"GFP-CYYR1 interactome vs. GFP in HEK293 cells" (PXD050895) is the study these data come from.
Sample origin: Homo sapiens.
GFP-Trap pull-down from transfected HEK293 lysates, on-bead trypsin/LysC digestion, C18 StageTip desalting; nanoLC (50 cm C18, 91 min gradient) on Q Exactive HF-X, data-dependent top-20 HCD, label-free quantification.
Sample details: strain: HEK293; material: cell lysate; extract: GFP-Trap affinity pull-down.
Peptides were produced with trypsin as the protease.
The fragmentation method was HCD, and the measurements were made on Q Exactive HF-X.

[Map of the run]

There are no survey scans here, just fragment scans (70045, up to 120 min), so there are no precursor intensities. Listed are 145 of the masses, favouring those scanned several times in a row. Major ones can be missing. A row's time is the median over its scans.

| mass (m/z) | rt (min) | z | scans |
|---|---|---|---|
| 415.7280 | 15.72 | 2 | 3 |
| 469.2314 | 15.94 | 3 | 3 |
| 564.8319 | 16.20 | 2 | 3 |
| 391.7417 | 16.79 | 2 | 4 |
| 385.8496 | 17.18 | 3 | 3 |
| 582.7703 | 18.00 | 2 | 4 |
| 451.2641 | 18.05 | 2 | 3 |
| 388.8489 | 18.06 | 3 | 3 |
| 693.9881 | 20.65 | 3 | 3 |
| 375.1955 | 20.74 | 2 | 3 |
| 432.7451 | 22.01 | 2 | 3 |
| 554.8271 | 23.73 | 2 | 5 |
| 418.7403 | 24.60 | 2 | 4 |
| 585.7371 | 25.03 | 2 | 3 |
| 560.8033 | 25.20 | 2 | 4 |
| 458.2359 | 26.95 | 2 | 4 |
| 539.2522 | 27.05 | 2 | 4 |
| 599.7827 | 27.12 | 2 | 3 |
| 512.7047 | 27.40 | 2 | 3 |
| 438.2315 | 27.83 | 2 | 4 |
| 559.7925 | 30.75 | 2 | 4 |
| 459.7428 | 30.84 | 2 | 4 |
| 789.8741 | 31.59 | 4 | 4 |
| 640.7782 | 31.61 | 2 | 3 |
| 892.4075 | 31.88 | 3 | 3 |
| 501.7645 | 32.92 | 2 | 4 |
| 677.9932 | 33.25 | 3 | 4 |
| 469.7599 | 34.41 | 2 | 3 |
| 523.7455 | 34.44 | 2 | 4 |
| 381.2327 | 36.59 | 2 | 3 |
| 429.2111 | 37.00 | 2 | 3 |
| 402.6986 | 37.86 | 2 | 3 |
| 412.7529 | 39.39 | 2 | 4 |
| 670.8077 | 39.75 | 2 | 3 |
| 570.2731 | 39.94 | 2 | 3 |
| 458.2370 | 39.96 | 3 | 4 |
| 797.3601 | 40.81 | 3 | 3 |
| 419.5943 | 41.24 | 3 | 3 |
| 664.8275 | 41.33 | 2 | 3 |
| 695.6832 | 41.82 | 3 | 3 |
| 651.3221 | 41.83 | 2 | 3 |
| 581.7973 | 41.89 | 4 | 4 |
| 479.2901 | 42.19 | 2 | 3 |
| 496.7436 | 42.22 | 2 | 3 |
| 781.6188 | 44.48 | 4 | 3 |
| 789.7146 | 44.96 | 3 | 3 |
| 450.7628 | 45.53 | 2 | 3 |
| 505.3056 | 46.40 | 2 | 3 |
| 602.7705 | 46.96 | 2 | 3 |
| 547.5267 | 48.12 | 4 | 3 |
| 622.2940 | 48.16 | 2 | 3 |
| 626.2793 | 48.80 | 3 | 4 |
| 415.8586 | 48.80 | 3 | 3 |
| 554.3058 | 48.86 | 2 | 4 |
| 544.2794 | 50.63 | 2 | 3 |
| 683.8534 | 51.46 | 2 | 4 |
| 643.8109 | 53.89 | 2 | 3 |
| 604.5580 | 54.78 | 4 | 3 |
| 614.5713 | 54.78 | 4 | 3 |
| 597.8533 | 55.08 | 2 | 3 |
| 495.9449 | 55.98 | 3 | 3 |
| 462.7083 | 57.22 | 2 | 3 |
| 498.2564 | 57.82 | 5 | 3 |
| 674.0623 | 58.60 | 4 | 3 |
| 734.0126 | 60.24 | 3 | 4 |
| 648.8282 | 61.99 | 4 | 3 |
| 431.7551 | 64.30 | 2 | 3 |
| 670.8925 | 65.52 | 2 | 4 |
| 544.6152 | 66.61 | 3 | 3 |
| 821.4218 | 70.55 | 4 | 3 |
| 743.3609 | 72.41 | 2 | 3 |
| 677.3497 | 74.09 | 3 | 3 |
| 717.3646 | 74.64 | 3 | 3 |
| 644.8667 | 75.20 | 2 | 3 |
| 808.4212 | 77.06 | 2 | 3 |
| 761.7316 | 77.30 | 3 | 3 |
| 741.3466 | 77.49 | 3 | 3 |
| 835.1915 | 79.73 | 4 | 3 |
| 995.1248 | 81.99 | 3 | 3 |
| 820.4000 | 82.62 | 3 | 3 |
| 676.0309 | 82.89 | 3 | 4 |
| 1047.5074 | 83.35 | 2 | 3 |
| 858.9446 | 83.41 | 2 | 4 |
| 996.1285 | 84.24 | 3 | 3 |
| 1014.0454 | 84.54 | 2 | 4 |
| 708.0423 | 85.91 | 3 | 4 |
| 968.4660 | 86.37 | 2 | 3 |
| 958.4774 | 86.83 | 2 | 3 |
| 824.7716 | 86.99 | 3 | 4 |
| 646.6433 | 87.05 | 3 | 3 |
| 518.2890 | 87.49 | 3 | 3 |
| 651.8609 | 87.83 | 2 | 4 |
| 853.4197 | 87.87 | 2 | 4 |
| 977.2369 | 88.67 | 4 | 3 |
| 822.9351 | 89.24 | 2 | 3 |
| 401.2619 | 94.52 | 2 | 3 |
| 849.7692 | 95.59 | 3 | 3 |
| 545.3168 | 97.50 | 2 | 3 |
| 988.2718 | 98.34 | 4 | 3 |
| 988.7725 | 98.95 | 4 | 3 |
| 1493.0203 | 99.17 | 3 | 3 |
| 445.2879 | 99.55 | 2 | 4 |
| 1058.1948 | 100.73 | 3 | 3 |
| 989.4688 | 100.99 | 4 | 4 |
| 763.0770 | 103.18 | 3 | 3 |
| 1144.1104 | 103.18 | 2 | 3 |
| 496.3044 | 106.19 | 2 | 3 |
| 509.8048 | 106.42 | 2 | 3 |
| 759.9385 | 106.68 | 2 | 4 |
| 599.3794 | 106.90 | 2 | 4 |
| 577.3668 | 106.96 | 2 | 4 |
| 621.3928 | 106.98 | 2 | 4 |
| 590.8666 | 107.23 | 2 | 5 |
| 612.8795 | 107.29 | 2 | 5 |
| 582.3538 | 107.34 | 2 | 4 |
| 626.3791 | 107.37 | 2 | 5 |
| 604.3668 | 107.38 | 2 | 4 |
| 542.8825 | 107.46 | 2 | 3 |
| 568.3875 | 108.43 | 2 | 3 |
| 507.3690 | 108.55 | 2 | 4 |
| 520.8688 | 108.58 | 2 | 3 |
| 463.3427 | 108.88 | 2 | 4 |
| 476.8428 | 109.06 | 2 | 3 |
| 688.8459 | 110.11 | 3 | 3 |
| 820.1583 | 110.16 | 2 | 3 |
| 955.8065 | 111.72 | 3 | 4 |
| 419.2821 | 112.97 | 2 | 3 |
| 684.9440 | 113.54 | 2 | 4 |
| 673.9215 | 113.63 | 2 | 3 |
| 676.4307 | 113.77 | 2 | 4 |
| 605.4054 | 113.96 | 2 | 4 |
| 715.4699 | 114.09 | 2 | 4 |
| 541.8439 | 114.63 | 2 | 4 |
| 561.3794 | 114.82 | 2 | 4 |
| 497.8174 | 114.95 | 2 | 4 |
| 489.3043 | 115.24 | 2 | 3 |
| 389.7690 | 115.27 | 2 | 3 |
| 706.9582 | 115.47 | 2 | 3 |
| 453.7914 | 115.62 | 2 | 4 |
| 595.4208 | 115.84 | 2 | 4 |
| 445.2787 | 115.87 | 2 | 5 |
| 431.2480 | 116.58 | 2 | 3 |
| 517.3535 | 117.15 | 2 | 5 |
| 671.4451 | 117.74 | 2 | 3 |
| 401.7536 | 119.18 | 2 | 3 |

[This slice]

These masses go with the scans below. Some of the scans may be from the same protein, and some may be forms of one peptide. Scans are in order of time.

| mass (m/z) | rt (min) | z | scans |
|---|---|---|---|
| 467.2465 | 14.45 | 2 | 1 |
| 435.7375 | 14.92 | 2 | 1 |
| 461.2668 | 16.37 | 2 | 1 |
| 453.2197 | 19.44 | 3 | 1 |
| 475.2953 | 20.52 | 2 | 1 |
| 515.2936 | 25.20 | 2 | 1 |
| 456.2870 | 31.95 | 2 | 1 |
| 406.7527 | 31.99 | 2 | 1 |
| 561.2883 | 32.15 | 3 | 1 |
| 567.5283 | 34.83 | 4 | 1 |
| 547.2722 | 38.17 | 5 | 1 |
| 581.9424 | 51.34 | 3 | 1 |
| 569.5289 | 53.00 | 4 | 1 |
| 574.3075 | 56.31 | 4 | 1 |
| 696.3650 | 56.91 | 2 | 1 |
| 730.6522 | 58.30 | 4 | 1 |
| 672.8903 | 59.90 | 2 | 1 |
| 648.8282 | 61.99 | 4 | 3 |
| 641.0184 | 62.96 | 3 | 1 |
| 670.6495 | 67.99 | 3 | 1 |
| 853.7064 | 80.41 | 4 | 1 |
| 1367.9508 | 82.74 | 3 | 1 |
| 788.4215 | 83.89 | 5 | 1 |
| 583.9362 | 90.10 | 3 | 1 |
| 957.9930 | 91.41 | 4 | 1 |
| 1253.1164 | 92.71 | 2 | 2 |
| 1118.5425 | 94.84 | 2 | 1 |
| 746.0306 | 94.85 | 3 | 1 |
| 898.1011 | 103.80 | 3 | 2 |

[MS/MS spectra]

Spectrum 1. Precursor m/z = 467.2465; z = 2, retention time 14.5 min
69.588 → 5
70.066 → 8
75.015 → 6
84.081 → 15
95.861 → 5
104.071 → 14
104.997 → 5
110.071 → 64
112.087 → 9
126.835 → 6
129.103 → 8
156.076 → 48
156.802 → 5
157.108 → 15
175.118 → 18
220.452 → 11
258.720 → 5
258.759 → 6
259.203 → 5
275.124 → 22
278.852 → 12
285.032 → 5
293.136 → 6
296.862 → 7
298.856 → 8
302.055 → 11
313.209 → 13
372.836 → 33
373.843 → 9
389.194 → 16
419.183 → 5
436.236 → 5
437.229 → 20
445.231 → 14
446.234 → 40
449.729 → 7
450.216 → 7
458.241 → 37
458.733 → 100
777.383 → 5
Peak identities: {"y(1)+ +R": 175.118, "y(6)+": 777.383, "y(6)++": 389.194, "b(2)+ +RR": 313.209, "y(1)-H2O+": 157.108, "precursor-H2O++": 458.241, "precursor-NH3++": 458.733, "imm(R-NH3)": 112.087}
Putative peptide: RREESTR
Est. probability: 80%
Close rivals: other - 20%

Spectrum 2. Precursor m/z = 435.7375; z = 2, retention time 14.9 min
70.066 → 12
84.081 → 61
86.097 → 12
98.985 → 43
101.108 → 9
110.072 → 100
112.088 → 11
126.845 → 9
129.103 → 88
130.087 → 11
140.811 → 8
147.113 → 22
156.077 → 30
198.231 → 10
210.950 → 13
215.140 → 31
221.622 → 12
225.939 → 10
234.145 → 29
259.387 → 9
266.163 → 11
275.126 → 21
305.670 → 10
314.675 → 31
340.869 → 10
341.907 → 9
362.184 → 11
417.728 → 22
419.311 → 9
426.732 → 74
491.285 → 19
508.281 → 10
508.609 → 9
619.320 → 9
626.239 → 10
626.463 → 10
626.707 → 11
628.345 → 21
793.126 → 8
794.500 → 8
Peak identities: {"y(1)+ +K": 147.113, "y(2)+ +S": 234.145, "y(4)+ +KE": 491.285, "y(5)+ +H": 628.345, "y(5)++": 314.675, "b(4)+": 508.281, "y(1)-H2O+": 129.103, "y(1)-NH3+": 130.087, "y(5)-H2O++": 305.670, "b(3)-H2O+": 362.184, "b(5)-H2O+": 619.320, "a(2)+": 215.140, "precursor-H2O++": 426.732, "internal HK": 266.163, "imm(K-NH3)": 84.081, "imm(L/I)": 86.097, "imm(K)": 101.108, "imm(H)": 110.072}
Putative peptide: ELHKESK
Est. probability: 99%

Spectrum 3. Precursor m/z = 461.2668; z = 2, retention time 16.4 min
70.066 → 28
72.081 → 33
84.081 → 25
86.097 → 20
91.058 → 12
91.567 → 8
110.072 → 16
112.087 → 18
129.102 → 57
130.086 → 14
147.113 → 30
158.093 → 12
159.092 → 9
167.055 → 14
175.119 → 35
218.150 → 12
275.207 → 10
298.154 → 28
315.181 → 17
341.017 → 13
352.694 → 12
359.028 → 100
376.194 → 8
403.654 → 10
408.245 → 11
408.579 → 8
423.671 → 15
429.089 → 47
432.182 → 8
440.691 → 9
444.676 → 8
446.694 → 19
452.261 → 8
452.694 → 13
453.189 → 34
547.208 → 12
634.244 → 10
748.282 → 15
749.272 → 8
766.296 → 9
Peak identities: {"y(1)+ +K": 147.113, "y(2)+ +A": 218.150, "b(6)++": 352.694, "y(1)-H2O+": 129.102, "y(1)-NH3+": 130.086, "precursor-H2O++": 452.261, "imm(P)": 70.066, "imm(K-NH3)": 84.081, "imm(L/I)": 86.097, "imm(H)": 110.072, "imm(R-NH3)": 112.087}
Putative peptide: ERPHLAAK
Est. probability: 55%
Close rivals: other - 45%

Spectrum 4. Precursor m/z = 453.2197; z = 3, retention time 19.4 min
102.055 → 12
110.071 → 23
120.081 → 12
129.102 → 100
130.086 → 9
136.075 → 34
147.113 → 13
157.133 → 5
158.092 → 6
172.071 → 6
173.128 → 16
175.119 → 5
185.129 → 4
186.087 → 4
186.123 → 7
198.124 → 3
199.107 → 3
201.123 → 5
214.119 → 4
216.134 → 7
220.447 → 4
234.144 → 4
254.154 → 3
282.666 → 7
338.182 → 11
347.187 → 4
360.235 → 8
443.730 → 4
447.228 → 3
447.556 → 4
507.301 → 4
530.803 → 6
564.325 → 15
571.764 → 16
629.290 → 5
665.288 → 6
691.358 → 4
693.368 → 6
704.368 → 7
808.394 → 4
Peak identities: {"y(1)+ +K": 147.113, "y(3)+ +GR": 360.235, "y(4)+ +F": 507.301, "y(4)++": 254.154, "y(5)+ +G": 564.325, "y(5)++": 282.666, "y(6)+ +E": 693.368, "y(6)++": 347.187, "y(7)+ +D": 808.394, "y(10)++ +GNY": 571.764, "b(2)+ +SK": 216.134, "b(6)+": 665.288, "y(1)-H2O+": 129.102, "y(1)-NH3+": 130.086, "y(6)-H2O++": 338.182, "b(2)-H2O+": 198.124, "b(2)-NH3+": 199.107, "internal GN": 172.071, "internal KG": 186.123, "imm(E)": 102.055, "imm(F)": 120.081, "imm(Y)": 136.075}
Putative peptide: SKGNYDEGFGRK
Est. probability: 99%

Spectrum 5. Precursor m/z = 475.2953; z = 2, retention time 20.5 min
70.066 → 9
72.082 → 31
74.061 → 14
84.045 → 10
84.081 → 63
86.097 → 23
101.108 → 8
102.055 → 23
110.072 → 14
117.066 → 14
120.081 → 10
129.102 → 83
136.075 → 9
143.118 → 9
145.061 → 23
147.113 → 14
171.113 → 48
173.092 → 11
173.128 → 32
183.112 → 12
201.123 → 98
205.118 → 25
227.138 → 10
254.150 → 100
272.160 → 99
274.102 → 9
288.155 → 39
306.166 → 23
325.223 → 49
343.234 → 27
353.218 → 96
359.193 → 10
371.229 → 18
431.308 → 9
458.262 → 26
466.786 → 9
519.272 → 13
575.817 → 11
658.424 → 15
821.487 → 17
Peak identities: {"y(1)+ +K": 147.113, "y(5)+": 658.424, "y(6)+ +Y": 821.487, "y(1)-H2O+": 129.102, "a(1)+": 101.108, "precursor-NH3++": 466.786, "imm(E-H2O)": 84.045, "imm(K-NH3)": 84.081, "imm(L/I)": 86.097, "imm(E)": 102.055, "imm(Y)": 136.075}
Putative peptide: KYIEIRK
Est. probability: 90%

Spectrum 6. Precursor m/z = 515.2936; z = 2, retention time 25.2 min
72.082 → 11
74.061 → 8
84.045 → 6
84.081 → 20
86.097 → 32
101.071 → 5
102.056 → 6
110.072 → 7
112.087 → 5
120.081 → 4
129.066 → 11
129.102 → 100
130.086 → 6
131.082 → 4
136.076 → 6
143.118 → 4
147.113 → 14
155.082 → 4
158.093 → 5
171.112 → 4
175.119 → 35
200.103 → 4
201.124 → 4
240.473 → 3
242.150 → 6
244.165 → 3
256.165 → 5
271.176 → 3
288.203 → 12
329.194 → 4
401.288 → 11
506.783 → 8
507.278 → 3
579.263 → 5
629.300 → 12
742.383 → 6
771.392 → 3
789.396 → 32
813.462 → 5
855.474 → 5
Peak identities: {"y(1)+ +R": 175.119, "y(2)+ +L": 288.203, "y(3)+ +L": 401.288, "b(2)+ +GA": 129.066, "b(3)+ +A": 200.103, "b(7)+": 629.300, "b(8)+ +L": 742.383, "b(9)+ +L": 855.474, "y(1)-NH3+": 158.093, "y(2)-NH3+": 271.176, "y(7)-NH3+": 813.462, "a(2)+": 101.071, "precursor-NH3++": 506.783, "imm(T)": 74.061, "imm(L/I)": 86.097, "imm(R-NH3)": 112.087}
Putative peptide: GAAGRTDLLR
Est. probability: 99%

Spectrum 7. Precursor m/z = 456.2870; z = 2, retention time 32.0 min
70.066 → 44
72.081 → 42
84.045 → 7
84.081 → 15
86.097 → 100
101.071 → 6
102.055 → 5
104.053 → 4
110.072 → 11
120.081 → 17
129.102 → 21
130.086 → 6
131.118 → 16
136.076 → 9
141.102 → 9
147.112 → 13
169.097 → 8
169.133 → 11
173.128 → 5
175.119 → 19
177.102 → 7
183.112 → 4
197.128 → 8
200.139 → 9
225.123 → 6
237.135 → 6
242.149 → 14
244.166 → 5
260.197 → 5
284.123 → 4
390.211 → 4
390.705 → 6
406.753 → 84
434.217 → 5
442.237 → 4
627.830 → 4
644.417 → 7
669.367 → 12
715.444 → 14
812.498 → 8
Peak identities: {"y(1)+ +R": 175.119, "y(6)+": 715.444, "y(7)+ +P": 812.498, "y(7)++": 406.753, "b(2)+ +VP": 197.128, "a(2)+": 169.133, "internal PA-CO": 141.102, "internal PA": 169.097, "internal PAD": 284.123, "imm(P)": 70.066, "imm(V)": 72.081, "imm(K-NH3)": 84.081, "imm(L/I)": 86.097}
Putative peptide: VPADLLKR
Est. probability: 99%

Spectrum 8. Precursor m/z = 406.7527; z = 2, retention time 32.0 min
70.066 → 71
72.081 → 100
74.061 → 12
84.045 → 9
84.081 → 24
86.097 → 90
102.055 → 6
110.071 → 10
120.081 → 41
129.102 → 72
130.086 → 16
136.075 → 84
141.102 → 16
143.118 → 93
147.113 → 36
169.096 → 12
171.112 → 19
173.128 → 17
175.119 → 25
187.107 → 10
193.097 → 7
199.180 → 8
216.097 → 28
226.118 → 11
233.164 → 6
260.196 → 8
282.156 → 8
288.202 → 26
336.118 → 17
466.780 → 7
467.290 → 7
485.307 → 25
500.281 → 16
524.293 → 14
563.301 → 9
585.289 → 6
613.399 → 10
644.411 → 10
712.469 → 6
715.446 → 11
Peak identities: none made
Putative peptide: unknown

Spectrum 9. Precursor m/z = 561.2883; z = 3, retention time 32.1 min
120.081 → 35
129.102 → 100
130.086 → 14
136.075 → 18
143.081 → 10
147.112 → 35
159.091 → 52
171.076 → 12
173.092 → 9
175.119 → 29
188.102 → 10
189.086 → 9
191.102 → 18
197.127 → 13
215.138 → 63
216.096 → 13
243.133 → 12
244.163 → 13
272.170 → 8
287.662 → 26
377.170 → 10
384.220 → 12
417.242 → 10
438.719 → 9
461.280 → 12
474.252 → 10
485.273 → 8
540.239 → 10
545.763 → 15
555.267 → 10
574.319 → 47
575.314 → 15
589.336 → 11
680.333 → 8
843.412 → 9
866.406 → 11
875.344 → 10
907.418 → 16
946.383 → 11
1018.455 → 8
Peak identities: {"y(2)+ +TA": 191.102, "y(6)+": 574.319, "y(6)++": 287.662, "b(2)+ +EL": 243.133, "y(2)-H2O+": 173.092, "b(7)-H2O++": 438.719, "b(9)-H2O++": 545.763, "a(2)+": 215.138, "internal PGTKT": 485.273, "imm(W)": 159.091}
Putative peptide: ELWAHKEVDPGTKTA
Est. probability: 60%
Close rivals: other - 40%

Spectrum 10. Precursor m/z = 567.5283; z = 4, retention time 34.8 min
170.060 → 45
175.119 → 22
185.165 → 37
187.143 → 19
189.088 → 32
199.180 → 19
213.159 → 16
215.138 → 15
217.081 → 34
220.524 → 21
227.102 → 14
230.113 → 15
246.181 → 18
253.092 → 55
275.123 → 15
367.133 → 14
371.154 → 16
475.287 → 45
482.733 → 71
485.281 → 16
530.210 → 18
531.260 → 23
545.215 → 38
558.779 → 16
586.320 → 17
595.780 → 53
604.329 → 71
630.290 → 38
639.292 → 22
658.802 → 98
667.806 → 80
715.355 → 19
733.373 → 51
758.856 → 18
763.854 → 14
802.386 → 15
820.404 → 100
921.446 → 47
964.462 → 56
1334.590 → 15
Peak identities: {"y(2)+ +VK": 246.181, "y(4)+ +TQ": 475.287, "y(5)+ +E": 604.329, "y(6)+ +E": 733.373, "y(7)+ +S": 820.404, "b(2)+ +DH": 253.092, "b(3)+ +N": 367.133, "b(8)+": 964.462, "b(8)++": 482.733, "b(9)++ +P": 531.260, "b(10)++ +E": 595.780, "b(11)++ +S": 639.292, "b(12)++ +G": 667.806, "y(5)-H2O+": 586.320, "y(6)-H2O+": 715.355, "y(7)-H2O+": 802.386, "b(11)-H2O++": 630.290, "b(12)-H2O++": 658.802, "b(14)-H2O++": 758.856, "internal ES-CO": 189.088, "internal ES": 217.081, "internal EP": 227.102, "internal TQ": 230.113, "internal PESG": 371.154}
Putative peptide: DHNIRAQEPESGLSEETQVK
Est. probability: 99%

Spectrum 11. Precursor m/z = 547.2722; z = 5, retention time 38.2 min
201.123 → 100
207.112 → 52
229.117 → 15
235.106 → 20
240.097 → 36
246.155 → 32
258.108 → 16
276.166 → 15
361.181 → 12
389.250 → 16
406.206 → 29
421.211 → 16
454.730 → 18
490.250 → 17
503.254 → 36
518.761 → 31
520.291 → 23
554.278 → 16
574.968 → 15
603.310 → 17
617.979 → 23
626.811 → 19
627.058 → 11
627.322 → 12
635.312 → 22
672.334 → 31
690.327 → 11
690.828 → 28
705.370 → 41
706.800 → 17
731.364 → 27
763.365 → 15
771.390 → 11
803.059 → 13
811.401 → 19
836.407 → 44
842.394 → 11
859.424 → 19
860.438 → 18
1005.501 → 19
Peak identities: {"y(6)+": 771.390, "y(7)++ +H": 454.730, "y(8)+ +P": 1005.501, "y(8)++": 503.254, "y(10)++ +YT": 635.312, "y(12)+++ +AQ": 490.250, "y(13)++ +G": 763.365, "y(17)+++": 617.979, "y(23)+++": 803.059, "b(2)+ +DL": 229.117, "y(11)-H2O++": 690.327, "y(11)-NH3++": 690.828, "b(7)-H2O+": 705.370, "a(2)+": 201.123}
Putative peptide: DLPSGRPGTTGPAGAQYTPHSHQFPR
Est. probability: 90%

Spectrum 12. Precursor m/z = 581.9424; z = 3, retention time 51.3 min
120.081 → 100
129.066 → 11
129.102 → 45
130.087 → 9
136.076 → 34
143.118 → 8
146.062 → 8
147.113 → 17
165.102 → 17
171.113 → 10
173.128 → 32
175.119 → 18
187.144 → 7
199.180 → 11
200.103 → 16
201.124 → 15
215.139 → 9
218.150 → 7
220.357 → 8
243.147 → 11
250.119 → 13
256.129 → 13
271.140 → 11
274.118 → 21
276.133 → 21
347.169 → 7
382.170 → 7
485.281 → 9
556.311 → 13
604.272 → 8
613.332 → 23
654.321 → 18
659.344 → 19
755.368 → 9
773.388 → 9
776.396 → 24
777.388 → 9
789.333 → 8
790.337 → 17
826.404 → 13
Peak identities: {"y(1)+ +K": 147.113, "y(2)+ +A": 218.150, "y(6)+": 654.321, "y(7)+ +T": 755.368, "y(8)+ +A": 826.404, "y(1)-H2O+": 129.102, "y(1)-NH3+": 130.087, "y(2)-NH3+": 201.124, "a(1)+": 146.062, "internal AAG": 200.103, "internal QAA": 271.140, "internal FQA": 347.169, "imm(F)": 120.081}
Putative peptide: [Acetyl]-MFQAAGAAQATPSHDAK
Est. probability: 90%

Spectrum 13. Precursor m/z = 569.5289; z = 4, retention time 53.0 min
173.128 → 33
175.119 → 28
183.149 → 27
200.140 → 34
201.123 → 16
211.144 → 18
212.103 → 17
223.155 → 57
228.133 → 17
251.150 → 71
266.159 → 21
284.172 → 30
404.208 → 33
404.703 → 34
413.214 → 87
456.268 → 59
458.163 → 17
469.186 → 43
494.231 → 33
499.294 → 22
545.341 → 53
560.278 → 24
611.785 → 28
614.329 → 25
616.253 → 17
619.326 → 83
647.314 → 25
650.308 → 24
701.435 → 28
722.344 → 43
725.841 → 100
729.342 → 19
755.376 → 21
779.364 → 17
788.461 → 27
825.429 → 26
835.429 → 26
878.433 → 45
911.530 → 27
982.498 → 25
Peak identities: {"y(2)+ +HK": 284.172, "y(4)+ +SK": 499.294, "y(5)+ +D": 614.329, "y(7)+ +PN": 825.429, "y(7)++": 413.214, "b(2)+ +HL": 251.150, "b(4)+ +NE": 494.231, "b(6)+ +ID": 722.344, "b(7)+ +L": 835.429, "b(8)+ +F": 982.498, "b(9)++ +H": 560.278, "b(10)++ +C": 611.785, "b(12)++ +ID": 725.841, "y(2)-H2O+": 266.159, "y(7)-H2O++": 404.208, "y(7)-NH3++": 404.703, "a(2)+": 223.155, "internal LN-CO": 200.140, "internal PN": 212.103, "internal LN": 228.133, "internal HCID": 469.186}
Putative peptide: HLNEIDLFHCIDPNDSKHK
Est. probability: 99%

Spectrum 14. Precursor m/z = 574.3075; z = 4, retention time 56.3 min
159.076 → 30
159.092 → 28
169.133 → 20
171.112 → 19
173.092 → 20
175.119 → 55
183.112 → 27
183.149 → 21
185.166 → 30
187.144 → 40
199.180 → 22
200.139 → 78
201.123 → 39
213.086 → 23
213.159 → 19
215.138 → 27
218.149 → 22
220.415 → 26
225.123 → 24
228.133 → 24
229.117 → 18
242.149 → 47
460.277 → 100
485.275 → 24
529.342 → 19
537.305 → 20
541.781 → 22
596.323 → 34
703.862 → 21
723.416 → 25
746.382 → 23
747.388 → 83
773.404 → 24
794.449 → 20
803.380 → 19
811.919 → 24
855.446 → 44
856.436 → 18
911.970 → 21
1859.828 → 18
Peak identities: {"y(1)+ +R": 175.119, "y(4)+ +QLI": 529.342, "y(6)+ +GH": 723.416, "y(7)+ +A": 794.449, "y(16)++": 811.919, "y(17)++ +S": 855.446, "y(18)++ +L": 911.970, "b(2)+ +LQ": 242.149, "b(2)-NH3+": 225.123}
Putative peptide: LQETLSAADRCGAALAGHQLIR
Est. probability: 90%

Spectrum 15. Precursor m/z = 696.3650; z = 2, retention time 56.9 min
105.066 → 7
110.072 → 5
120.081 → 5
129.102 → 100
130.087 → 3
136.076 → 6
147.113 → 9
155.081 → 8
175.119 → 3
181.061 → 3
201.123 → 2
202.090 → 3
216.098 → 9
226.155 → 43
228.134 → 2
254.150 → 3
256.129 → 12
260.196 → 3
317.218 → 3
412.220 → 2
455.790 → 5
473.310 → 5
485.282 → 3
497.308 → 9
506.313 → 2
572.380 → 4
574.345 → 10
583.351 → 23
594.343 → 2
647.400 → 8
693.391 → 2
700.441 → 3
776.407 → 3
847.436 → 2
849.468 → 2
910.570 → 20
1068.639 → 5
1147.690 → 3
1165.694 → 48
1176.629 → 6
Peak identities: {"y(1)+ +K": 147.113, "y(2)+ +L": 260.196, "y(11)+": 1176.629, "b(2)+ +SQ": 216.098, "y(1)-H2O+": 129.102, "y(1)-NH3+": 130.087}
Putative peptide: SQGCSEQVLTVLK
Est. probability: 90%

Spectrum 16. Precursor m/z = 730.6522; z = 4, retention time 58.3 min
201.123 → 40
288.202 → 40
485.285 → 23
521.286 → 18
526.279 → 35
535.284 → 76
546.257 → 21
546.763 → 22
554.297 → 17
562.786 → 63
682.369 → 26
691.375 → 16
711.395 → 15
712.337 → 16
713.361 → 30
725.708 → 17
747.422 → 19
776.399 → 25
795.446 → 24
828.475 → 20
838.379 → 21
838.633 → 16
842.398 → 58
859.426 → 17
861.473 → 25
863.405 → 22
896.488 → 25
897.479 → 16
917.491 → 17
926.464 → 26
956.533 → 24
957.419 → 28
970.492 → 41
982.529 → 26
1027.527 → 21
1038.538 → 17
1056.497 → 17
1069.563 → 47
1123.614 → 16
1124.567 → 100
Peak identities: {"y(2)+ +LR": 288.202, "y(4)+ +EH": 554.297, "y(5)+ +Q": 682.369, "y(6)+ +L": 795.446, "y(7)+ +T": 896.488, "y(9)+ +NL": 1123.614, "y(12)++ +IEK": 747.422, "y(14)++ +DL": 861.473, "y(16)++ +NQ": 982.529, "b(8)+": 828.475, "b(9)+ +Q": 956.533, "b(7)-H2O+": 711.395}
Putative peptide: TAVKELSVQNQDLIEKNLTLQEHLR
Est. probability: 90%

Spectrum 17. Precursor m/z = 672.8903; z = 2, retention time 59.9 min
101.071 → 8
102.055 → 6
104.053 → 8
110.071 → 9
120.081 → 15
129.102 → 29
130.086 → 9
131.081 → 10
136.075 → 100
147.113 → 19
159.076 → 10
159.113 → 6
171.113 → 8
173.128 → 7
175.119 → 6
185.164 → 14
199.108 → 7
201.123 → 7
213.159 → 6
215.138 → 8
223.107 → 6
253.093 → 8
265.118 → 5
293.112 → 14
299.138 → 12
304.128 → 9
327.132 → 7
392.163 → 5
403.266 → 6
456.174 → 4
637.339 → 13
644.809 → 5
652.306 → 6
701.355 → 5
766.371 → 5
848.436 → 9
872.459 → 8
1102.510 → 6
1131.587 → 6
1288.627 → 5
Peak identities: {"y(1)+ +K": 147.113, "y(1)-H2O+": 129.102, "y(1)-NH3+": 130.086, "a(2)+": 101.071}
Putative peptide: GAPTTSLISVAVTK
Est. probability: 60%
Close rivals: other - 40%

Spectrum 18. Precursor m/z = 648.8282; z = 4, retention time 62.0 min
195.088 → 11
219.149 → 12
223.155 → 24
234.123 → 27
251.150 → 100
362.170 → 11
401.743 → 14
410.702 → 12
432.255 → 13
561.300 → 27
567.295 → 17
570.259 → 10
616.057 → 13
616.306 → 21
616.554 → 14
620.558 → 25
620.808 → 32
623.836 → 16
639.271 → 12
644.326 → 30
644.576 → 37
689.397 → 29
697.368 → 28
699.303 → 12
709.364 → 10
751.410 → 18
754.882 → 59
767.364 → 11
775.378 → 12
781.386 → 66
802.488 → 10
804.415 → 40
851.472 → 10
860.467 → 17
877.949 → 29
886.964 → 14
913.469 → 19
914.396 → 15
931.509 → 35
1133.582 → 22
Peak identities: {"precursor-H2O++++": 644.326, "precursor-NH3++++": 644.576}
Putative peptide: AEGLSLDASM[Oxidation]HSQLRILDEEHPK
Est. probability: 15%
Close rivals: QSFVDRSLLTLLWHC[Cysteinyl]SLDALR - 10%; other - 75%

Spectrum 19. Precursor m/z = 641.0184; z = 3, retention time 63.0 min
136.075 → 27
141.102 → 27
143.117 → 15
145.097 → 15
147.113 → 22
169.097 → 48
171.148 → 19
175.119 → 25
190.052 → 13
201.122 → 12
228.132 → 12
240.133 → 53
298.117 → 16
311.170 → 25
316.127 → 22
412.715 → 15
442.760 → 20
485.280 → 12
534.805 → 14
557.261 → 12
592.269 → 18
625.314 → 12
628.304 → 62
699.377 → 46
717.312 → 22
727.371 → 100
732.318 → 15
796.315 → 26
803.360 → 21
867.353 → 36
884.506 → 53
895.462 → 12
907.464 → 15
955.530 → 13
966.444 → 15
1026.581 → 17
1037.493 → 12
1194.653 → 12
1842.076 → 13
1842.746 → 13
Peak identities: {"y(1)+ +K": 147.113, "y(8)+": 884.506, "y(8)++": 442.760, "y(9)+ +A": 955.530, "y(10)+ +A": 1026.581, "b(5)+": 557.261, "b(6)+ +A": 628.304, "b(7)+ +V": 727.371, "b(8)++ +P": 412.715, "b(9)+ +A": 895.462, "b(13)++": 625.314, "a(7)+": 699.377, "internal PAA": 240.133, "internal PAAA": 311.170}
Putative peptide: REEAAAVPAAAPDDLALLK
Est. probability: 99%

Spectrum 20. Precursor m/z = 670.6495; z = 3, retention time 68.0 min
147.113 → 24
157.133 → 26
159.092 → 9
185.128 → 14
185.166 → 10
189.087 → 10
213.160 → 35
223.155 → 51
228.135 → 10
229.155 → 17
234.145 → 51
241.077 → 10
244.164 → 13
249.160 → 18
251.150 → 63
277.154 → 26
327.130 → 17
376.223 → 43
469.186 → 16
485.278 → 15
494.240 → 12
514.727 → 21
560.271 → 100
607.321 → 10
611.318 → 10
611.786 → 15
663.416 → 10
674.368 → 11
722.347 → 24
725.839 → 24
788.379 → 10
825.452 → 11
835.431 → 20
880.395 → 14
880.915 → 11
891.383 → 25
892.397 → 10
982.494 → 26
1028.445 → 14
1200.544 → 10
Against scan 13, this peptide measures about 265.16 Da lighter. The peaks in common include that scan's b(2)+, b(4)+, b(6)+, b(7)+, b(8)+, b(10)++ and b(12)++. Shifted by that mass: scan 13's y(7)+ to 560.271 (y(5)+ here).
Peak identities: {"y(1)+ +K": 147.113, "y(2)+ +S": 234.145, "y(5)+ +PND": 560.271, "y(7)+ +ID": 788.379, "y(8)+ +C": 891.383, "y(9)+ +H": 1028.445, "y(9)++": 514.727, "y(15)++": 880.395, "b(2)+ +HL": 251.150, "b(4)+ +NE": 494.240, "b(5)+ +I": 607.321, "b(6)+ +D": 722.347, "b(7)+ +L": 835.431, "b(8)+ +F": 982.494, "b(10)++ +HC": 611.786, "b(12)++ +ID": 725.839, "a(2)+": 223.155, "internal LN": 228.135, "internal HC": 241.077, "internal DPN": 327.130, "internal HCID": 469.186}
Putative peptide: HLNEIDLFHCIDPNDSK
Est. probability: 99%

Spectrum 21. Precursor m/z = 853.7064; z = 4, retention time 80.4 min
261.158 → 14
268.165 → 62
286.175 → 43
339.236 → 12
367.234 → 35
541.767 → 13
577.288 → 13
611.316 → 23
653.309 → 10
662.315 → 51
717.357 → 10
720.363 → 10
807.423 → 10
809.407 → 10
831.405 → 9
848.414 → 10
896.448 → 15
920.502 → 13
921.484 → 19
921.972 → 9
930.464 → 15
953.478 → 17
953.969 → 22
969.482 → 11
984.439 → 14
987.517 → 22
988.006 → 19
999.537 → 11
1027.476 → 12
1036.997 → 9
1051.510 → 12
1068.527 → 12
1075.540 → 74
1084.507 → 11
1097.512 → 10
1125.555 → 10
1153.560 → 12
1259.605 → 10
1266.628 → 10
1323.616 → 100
Peak identities: {"y(17)++": 930.464, "y(19)++ +YL": 1068.527, "b(3)+ +LRP": 367.234, "b(5)+ +ED": 611.316, "b(7)+ +PV": 807.423, "b(8)+ +L": 920.502}
Putative peptide: LRPEDPVLKDLYLSWGTVLERDGHYAVAAK
Est. probability: 60%
Close rivals: other - 40%

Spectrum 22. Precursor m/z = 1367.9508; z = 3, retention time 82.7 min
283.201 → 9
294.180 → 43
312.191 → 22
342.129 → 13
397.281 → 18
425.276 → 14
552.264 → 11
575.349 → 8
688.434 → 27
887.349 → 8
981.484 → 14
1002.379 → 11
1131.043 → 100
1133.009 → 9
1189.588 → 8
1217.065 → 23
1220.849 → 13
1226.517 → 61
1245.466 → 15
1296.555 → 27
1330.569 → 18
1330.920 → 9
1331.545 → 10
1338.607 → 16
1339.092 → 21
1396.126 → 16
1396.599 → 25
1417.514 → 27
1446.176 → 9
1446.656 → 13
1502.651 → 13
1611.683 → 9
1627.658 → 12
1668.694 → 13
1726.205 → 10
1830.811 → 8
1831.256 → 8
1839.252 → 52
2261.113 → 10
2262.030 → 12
Peak identities: {"y(5)+": 575.349, "y(6)+ +I": 688.434, "y(10)+": 1189.588, "y(16)++": 981.484, "y(19)++ +PSD": 1131.043, "y(21)++ +GD": 1217.065, "y(23)++ +QD": 1338.607, "y(24)++ +D": 1396.126, "b(3)+ +LTP": 312.191, "b(4)+ +L": 425.276, "b(3)-H2O+": 294.180, "a(4)+": 397.281, "internal PED": 342.129, "internal PLPED": 552.264}
Putative peptide: LTPLPEDNSMNVDQDGDPSDRMEVQEQEEDISSLIR
Est. probability: 90%

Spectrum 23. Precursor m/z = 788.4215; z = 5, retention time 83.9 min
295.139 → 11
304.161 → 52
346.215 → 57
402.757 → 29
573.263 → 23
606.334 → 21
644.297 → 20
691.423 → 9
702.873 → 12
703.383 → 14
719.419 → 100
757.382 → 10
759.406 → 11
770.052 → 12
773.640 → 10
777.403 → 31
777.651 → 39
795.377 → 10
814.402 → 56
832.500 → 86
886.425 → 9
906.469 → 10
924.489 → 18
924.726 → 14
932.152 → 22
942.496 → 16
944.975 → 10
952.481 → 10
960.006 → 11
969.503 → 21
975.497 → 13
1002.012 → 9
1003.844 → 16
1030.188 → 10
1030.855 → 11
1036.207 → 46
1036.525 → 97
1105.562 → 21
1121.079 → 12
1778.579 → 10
Peak identities: {"y(2)+ +ER": 304.161, "y(5)+ +PGD": 573.263, "y(6)+ +A": 644.297, "y(7)+ +I": 757.382, "y(8)+ +G": 814.402, "y(9)+ +K": 942.496, "y(10)+ +Y": 1105.562, "y(13)++ +SLV": 702.873, "y(14)++ +L": 759.406, "y(21)++": 1121.079, "y(26)+++": 932.152, "y(28)+++ +SQ": 1003.844, "y(29)+++ +P": 1036.207, "b(6)+": 606.334, "b(7)+ +I": 719.419, "b(8)+ +L": 832.500, "b(22)+++": 770.052, "y(9)-H2O+": 924.489, "b(18)-H2O++": 952.481, "b(19)-H2O++": 1002.012, "a(7)+": 691.423}
Putative peptide: AGLLHNILPSQSTDLHHSVGTELLSLVYKGIAPGDER
Est. probability: 90%

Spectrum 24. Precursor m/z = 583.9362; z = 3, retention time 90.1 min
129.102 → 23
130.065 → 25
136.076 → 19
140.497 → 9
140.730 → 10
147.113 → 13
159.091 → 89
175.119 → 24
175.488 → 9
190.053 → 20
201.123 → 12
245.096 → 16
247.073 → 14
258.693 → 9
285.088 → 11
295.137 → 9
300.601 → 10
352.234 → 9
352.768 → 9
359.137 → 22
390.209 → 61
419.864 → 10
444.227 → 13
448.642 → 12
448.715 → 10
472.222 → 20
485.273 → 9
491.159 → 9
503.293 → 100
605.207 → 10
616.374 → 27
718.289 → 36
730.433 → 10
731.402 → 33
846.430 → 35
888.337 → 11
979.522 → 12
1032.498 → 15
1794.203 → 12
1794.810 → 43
Peak identities: {"y(1)+ +R": 175.119, "y(3)+ +TN": 390.209, "y(4)+ +I": 503.293, "y(5)+ +I": 616.374, "y(6)+ +D": 731.402, "y(7)+ +D": 846.430, "y(8)+ +W": 1032.498, "b(2)+ +MD": 247.073, "b(4)+ +PM[Oxidation]": 491.159, "b(5)+ +N": 605.207, "b(6)+ +I": 718.289, "internal PM[Oxidation]": 245.096, "internal PM[Oxidation]N": 359.137, "internal PM[Oxidation]NI": 472.222, "imm(W)": 159.091}
Putative peptide: MDPM[Oxidation]NIWDDIITNR
Est. probability: 90%
Close rivals: M[Oxidation]DPMNIWDDIITNR - 5%

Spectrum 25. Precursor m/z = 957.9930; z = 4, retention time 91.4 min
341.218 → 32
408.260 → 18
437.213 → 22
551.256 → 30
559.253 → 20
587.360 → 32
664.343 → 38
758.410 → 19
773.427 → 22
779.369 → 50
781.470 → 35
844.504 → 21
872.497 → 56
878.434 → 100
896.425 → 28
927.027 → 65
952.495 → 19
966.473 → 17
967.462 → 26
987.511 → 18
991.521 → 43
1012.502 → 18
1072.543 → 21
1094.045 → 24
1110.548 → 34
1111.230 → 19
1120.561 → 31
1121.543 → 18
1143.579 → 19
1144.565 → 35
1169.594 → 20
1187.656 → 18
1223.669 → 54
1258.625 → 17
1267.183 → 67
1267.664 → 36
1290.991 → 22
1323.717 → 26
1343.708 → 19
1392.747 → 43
Peak identities: {"y(5)+": 587.360, "y(9)+": 987.511, "y(18)++": 1012.502, "y(19)++ +Y": 1094.045, "y(20)++ +V": 1143.579, "b(6)+": 773.427, "b(7)+ +V": 872.497, "b(10)+ +PAF": 1187.656, "a(7)+": 844.504}
Putative peptide: FRLEQVVPAFQDLVYGWNRHEVASVEGDPVIMK
Est. probability: 90%

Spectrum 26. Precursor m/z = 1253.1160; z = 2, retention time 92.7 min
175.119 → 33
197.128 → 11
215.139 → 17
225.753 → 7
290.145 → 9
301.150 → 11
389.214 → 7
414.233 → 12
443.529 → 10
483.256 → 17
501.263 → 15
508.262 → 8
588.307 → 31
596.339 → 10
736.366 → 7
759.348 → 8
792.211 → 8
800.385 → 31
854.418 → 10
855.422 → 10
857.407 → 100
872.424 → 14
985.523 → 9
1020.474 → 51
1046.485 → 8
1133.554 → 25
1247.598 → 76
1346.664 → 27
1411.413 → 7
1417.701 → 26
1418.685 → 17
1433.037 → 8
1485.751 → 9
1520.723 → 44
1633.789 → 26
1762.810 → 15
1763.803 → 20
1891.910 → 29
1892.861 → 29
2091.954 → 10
Peak identities: {"y(1)+ +R": 175.119, "y(2)+ +D": 290.145, "y(3)+ +V": 389.214, "y(5)+ +AQ": 588.307, "y(7)+ +PD": 800.385, "y(8)+ +G": 857.407, "y(9)+ +Y": 1020.474, "y(10)+ +L": 1133.554, "y(11)+ +N": 1247.598, "y(12)+ +V": 1346.664, "y(13)+ +A": 1417.701, "y(14)+ +C": 1520.723, "y(15)+ +L": 1633.789, "y(16)+ +E": 1762.810, "y(19)++ +SIE": 1046.485, "b(2)+ +IT": 215.139, "b(4)+ +AQ": 414.233, "b(5)+ +S": 501.263, "b(8)+ +IEE": 872.424, "b(9)+ +L": 985.523, "b(14)+": 1485.751, "b(2)-H2O+": 197.128, "b(5)-H2O+": 483.256, "b(6)-H2O+": 596.339, "b(8)-H2O+": 854.418, "internal TAQ": 301.150, "b(8)-H2O+ M+1": 855.422, "y(16)+ M+1": 1763.803}
Putative peptide: ITAQSIEELCAVNLYGPDAQVDR
Est. probability: 99%

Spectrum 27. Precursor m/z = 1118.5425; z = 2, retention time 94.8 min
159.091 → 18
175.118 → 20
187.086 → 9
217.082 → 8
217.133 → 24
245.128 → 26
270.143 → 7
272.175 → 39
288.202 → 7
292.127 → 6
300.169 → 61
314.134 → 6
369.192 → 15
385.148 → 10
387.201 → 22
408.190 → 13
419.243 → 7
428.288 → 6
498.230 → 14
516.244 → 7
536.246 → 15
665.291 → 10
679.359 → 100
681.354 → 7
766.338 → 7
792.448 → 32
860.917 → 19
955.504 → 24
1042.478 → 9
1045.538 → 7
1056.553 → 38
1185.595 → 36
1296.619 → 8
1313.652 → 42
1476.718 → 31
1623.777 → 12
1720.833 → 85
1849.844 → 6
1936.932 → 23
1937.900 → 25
Peak identities: {"y(1)+ +R": 175.118, "y(2)+ +I": 288.202, "y(3)+ +M": 419.243, "y(5)+ +PY": 679.359, "y(6)+ +L": 792.448, "y(7)+ +Y": 955.504, "y(8)+ +T": 1056.553, "y(9)+ +E": 1185.595, "y(10)+ +Q": 1313.652, "y(11)+ +Y": 1476.718, "y(12)+ +F": 1623.777, "y(13)+ +P": 1720.833, "y(13)++": 860.917, "b(2)+ +IW": 300.169, "b(3)+ +S": 387.201, "b(4)+ +E": 516.244, "y(10)-NH3+": 1296.619, "b(3)-H2O+": 369.192, "b(4)-H2O+": 498.230, "a(2)+": 272.175, "internal SE": 217.082, "internal PF-CO": 217.133, "internal PF": 245.128, "internal YQ": 292.127, "internal SEP": 314.134, "internal PFY": 408.190, "internal PFYQ": 536.246, "internal PFYQE": 665.291, "internal PFYQET": 766.338, "imm(W)": 159.091}
Putative peptide: IWSEPFYQETYLPYMIR
Est. probability: 99%

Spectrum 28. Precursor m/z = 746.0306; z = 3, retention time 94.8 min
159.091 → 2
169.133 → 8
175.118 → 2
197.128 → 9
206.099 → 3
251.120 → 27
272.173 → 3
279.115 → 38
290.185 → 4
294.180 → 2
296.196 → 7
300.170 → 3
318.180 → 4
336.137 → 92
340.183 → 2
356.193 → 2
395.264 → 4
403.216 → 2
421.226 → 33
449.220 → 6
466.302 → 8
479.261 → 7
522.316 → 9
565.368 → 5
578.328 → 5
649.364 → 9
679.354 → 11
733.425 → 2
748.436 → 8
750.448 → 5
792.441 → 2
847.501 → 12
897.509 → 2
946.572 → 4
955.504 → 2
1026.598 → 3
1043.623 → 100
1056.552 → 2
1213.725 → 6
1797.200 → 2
Same neutral mass as scan 27, in a different charge state and at about the same time. The peaks in common include that scan's b(2)+, y(1)+, y(5)+, y(6)+, y(7)+ and y(8)+.
Peak identities: {"y(1)+ +R": 175.118, "y(5)+": 679.354, "y(5)++": 340.183, "y(6)+ +L": 792.441, "y(7)+ +Y": 955.504, "y(8)+ +T": 1056.552, "b(2)+ +IW": 300.170, "a(2)+": 272.173, "imm(W)": 159.091}
Putative peptide: IWSEPFYQETYLPYMIR
Est. probability: 90%
Another precursor seems to contribute: MFGIPVVVAVNAFK [z=2] - b(2)+ 279.115, y(2)+ 294.180, b(3)+ 336.137, b(4)+ 449.220, y(4)+ 479.261, y(5)+ 578.328, y(6)+ 649.364, y(7)+ 748.436, y(8)+ 847.501, y(9)+ 946.572, y(10)+ 1043.623, y(12)+ 1213.725

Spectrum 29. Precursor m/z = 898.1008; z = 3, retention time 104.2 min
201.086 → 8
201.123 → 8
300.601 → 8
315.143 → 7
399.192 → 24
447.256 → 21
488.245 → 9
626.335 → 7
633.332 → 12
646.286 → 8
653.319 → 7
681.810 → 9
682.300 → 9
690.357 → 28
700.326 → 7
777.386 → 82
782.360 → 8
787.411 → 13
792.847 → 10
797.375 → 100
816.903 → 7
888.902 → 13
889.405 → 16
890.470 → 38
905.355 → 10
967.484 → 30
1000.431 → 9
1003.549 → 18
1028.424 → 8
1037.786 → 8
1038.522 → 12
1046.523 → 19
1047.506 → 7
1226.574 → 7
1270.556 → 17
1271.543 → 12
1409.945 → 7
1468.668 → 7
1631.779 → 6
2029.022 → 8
Peak identities: {"y(4)+": 488.245, "y(6)+ +PD": 700.326, "y(7)+ +P": 797.375, "y(7)++": 399.192, "y(9)+ +GI": 967.484, "y(10)+ +A": 1038.522, "b(12)+": 1226.574, "internal WAG": 315.143}
Putative peptide: VVPGAAENIEDMLEWAGIPPDESPR
Est. probability: 90%

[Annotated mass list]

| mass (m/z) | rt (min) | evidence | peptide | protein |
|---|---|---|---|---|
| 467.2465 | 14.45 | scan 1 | RREESTR (uncertain) | TTC1, if the peptide is right |
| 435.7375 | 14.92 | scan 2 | ELHKESK | PRKDC |
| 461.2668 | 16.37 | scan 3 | ERPHLAAK (uncertain) | TANGO6, if the peptide is right |
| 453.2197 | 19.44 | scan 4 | SKGNYDEGFGRK | LIMD2 |
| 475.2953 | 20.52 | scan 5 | KYIEIRK | PRKDC |
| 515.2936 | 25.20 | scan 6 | GAAGRTDLLR | PRKDC |
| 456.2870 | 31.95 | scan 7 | VPADLLKR | PRKDC |
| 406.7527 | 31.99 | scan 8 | unlabelled | - |
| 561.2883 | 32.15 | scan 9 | ELWAHKEVDPGTKTA (uncertain) | LIMD2, if the peptide is right |
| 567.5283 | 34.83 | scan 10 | DHNIRAQEPESGLSEETQVK | PRKDC |
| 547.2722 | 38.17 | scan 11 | DLPSGRPGTTGPAGAQYTPHSHQFPR | RPTOR |
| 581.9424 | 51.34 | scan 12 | [Acetyl]-MFQAAGAAQATPSHDAK | LIMD2 |
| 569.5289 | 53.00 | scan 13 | HLNEIDLFHCIDPNDSKHK | PTGES3 |
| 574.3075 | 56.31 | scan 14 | LQETLSAADRCGAALAGHQLIR | PRKDC |
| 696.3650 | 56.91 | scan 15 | SQGCSEQVLTVLK | PRKDC |
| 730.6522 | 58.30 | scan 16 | TAVKELSVQNQDLIEKNLTLQEHLR | CEP85 |
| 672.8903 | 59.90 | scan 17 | GAPTTSLISVAVTK (uncertain) | ALDH7A1, if the peptide is right |
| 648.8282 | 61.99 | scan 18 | AEGLSLDASM[Oxidation]HSQLRILDEEHPK (only a guess) | - |
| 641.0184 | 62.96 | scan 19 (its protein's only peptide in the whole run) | REEAAAVPAAAPDDLALLK | MTDH (rests on one peptide) |
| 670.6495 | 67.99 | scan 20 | HLNEIDLFHCIDPNDSK | PTGES3 |
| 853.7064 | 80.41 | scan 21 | LRPEDPVLKDLYLSWGTVLERDGHYAVAAK (uncertain) | GEMIN5, if the peptide is right |
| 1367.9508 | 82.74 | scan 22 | LTPLPEDNSMNVDQDGDPSDRMEVQEQEEDISSLIR | PRKDC |
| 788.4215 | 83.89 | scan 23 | AGLLHNILPSQSTDLHHSVGTELLSLVYKGIAPGDER | PRKDC |
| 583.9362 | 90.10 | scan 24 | MDPM[Oxidation]NIWDDIITNR (site uncertain) | PRKDC |
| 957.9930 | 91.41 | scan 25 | FRLEQVVPAFQDLVYGWNRHEVASVEGDPVIMK | EARS2 |
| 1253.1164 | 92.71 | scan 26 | ITAQSIEELCAVNLYGPDAQVDR | PRKDC |
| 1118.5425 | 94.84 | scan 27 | IWSEPFYQETYLPYMIR | PRKDC |
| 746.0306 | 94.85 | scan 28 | IWSEPFYQETYLPYMIR | PRKDC |
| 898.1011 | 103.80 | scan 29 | VVPGAAENIEDMLEWAGIPPDESPR | EARS2 |

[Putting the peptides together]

- Scans 2, 5, 6, 7, 10, 14, 15, 22, 23, 24, 26, 27 and 28: 12 peptides of DNA-dependent protein kinase catalytic subunit (PRKDC, P78527). These scans cover residues 15-36, 1423-1445, 1461-1497, 2003-2009, 2718-2727, 3030-3046, 3173-3186, 3197-3232, 3261-3267, 3290-3302, 3878-3885 and 4086-4105 of its 4128 residues.
- Scans 4 and 12: 2 peptides of LIM domain-containing protein 2 (LIMD2, Q9BT23). These scans cover residues 1-17 and 98-109 of its 127 residues. Scan 9 may belong here too.
- Scans 13 and 20: 2 peptides of Prostaglandin E synthase 3 (PTGES3, Q15185). These scans cover residues 49-67 of its 160 residues.
- Scans 25 and 29: 2 peptides of Nondiscriminating glutamyl-tRNA synthetase EARS2, mitochondrial (EARS2, Q5JPH6). These scans cover residues 83-107 and 189-221 of its 523 residues.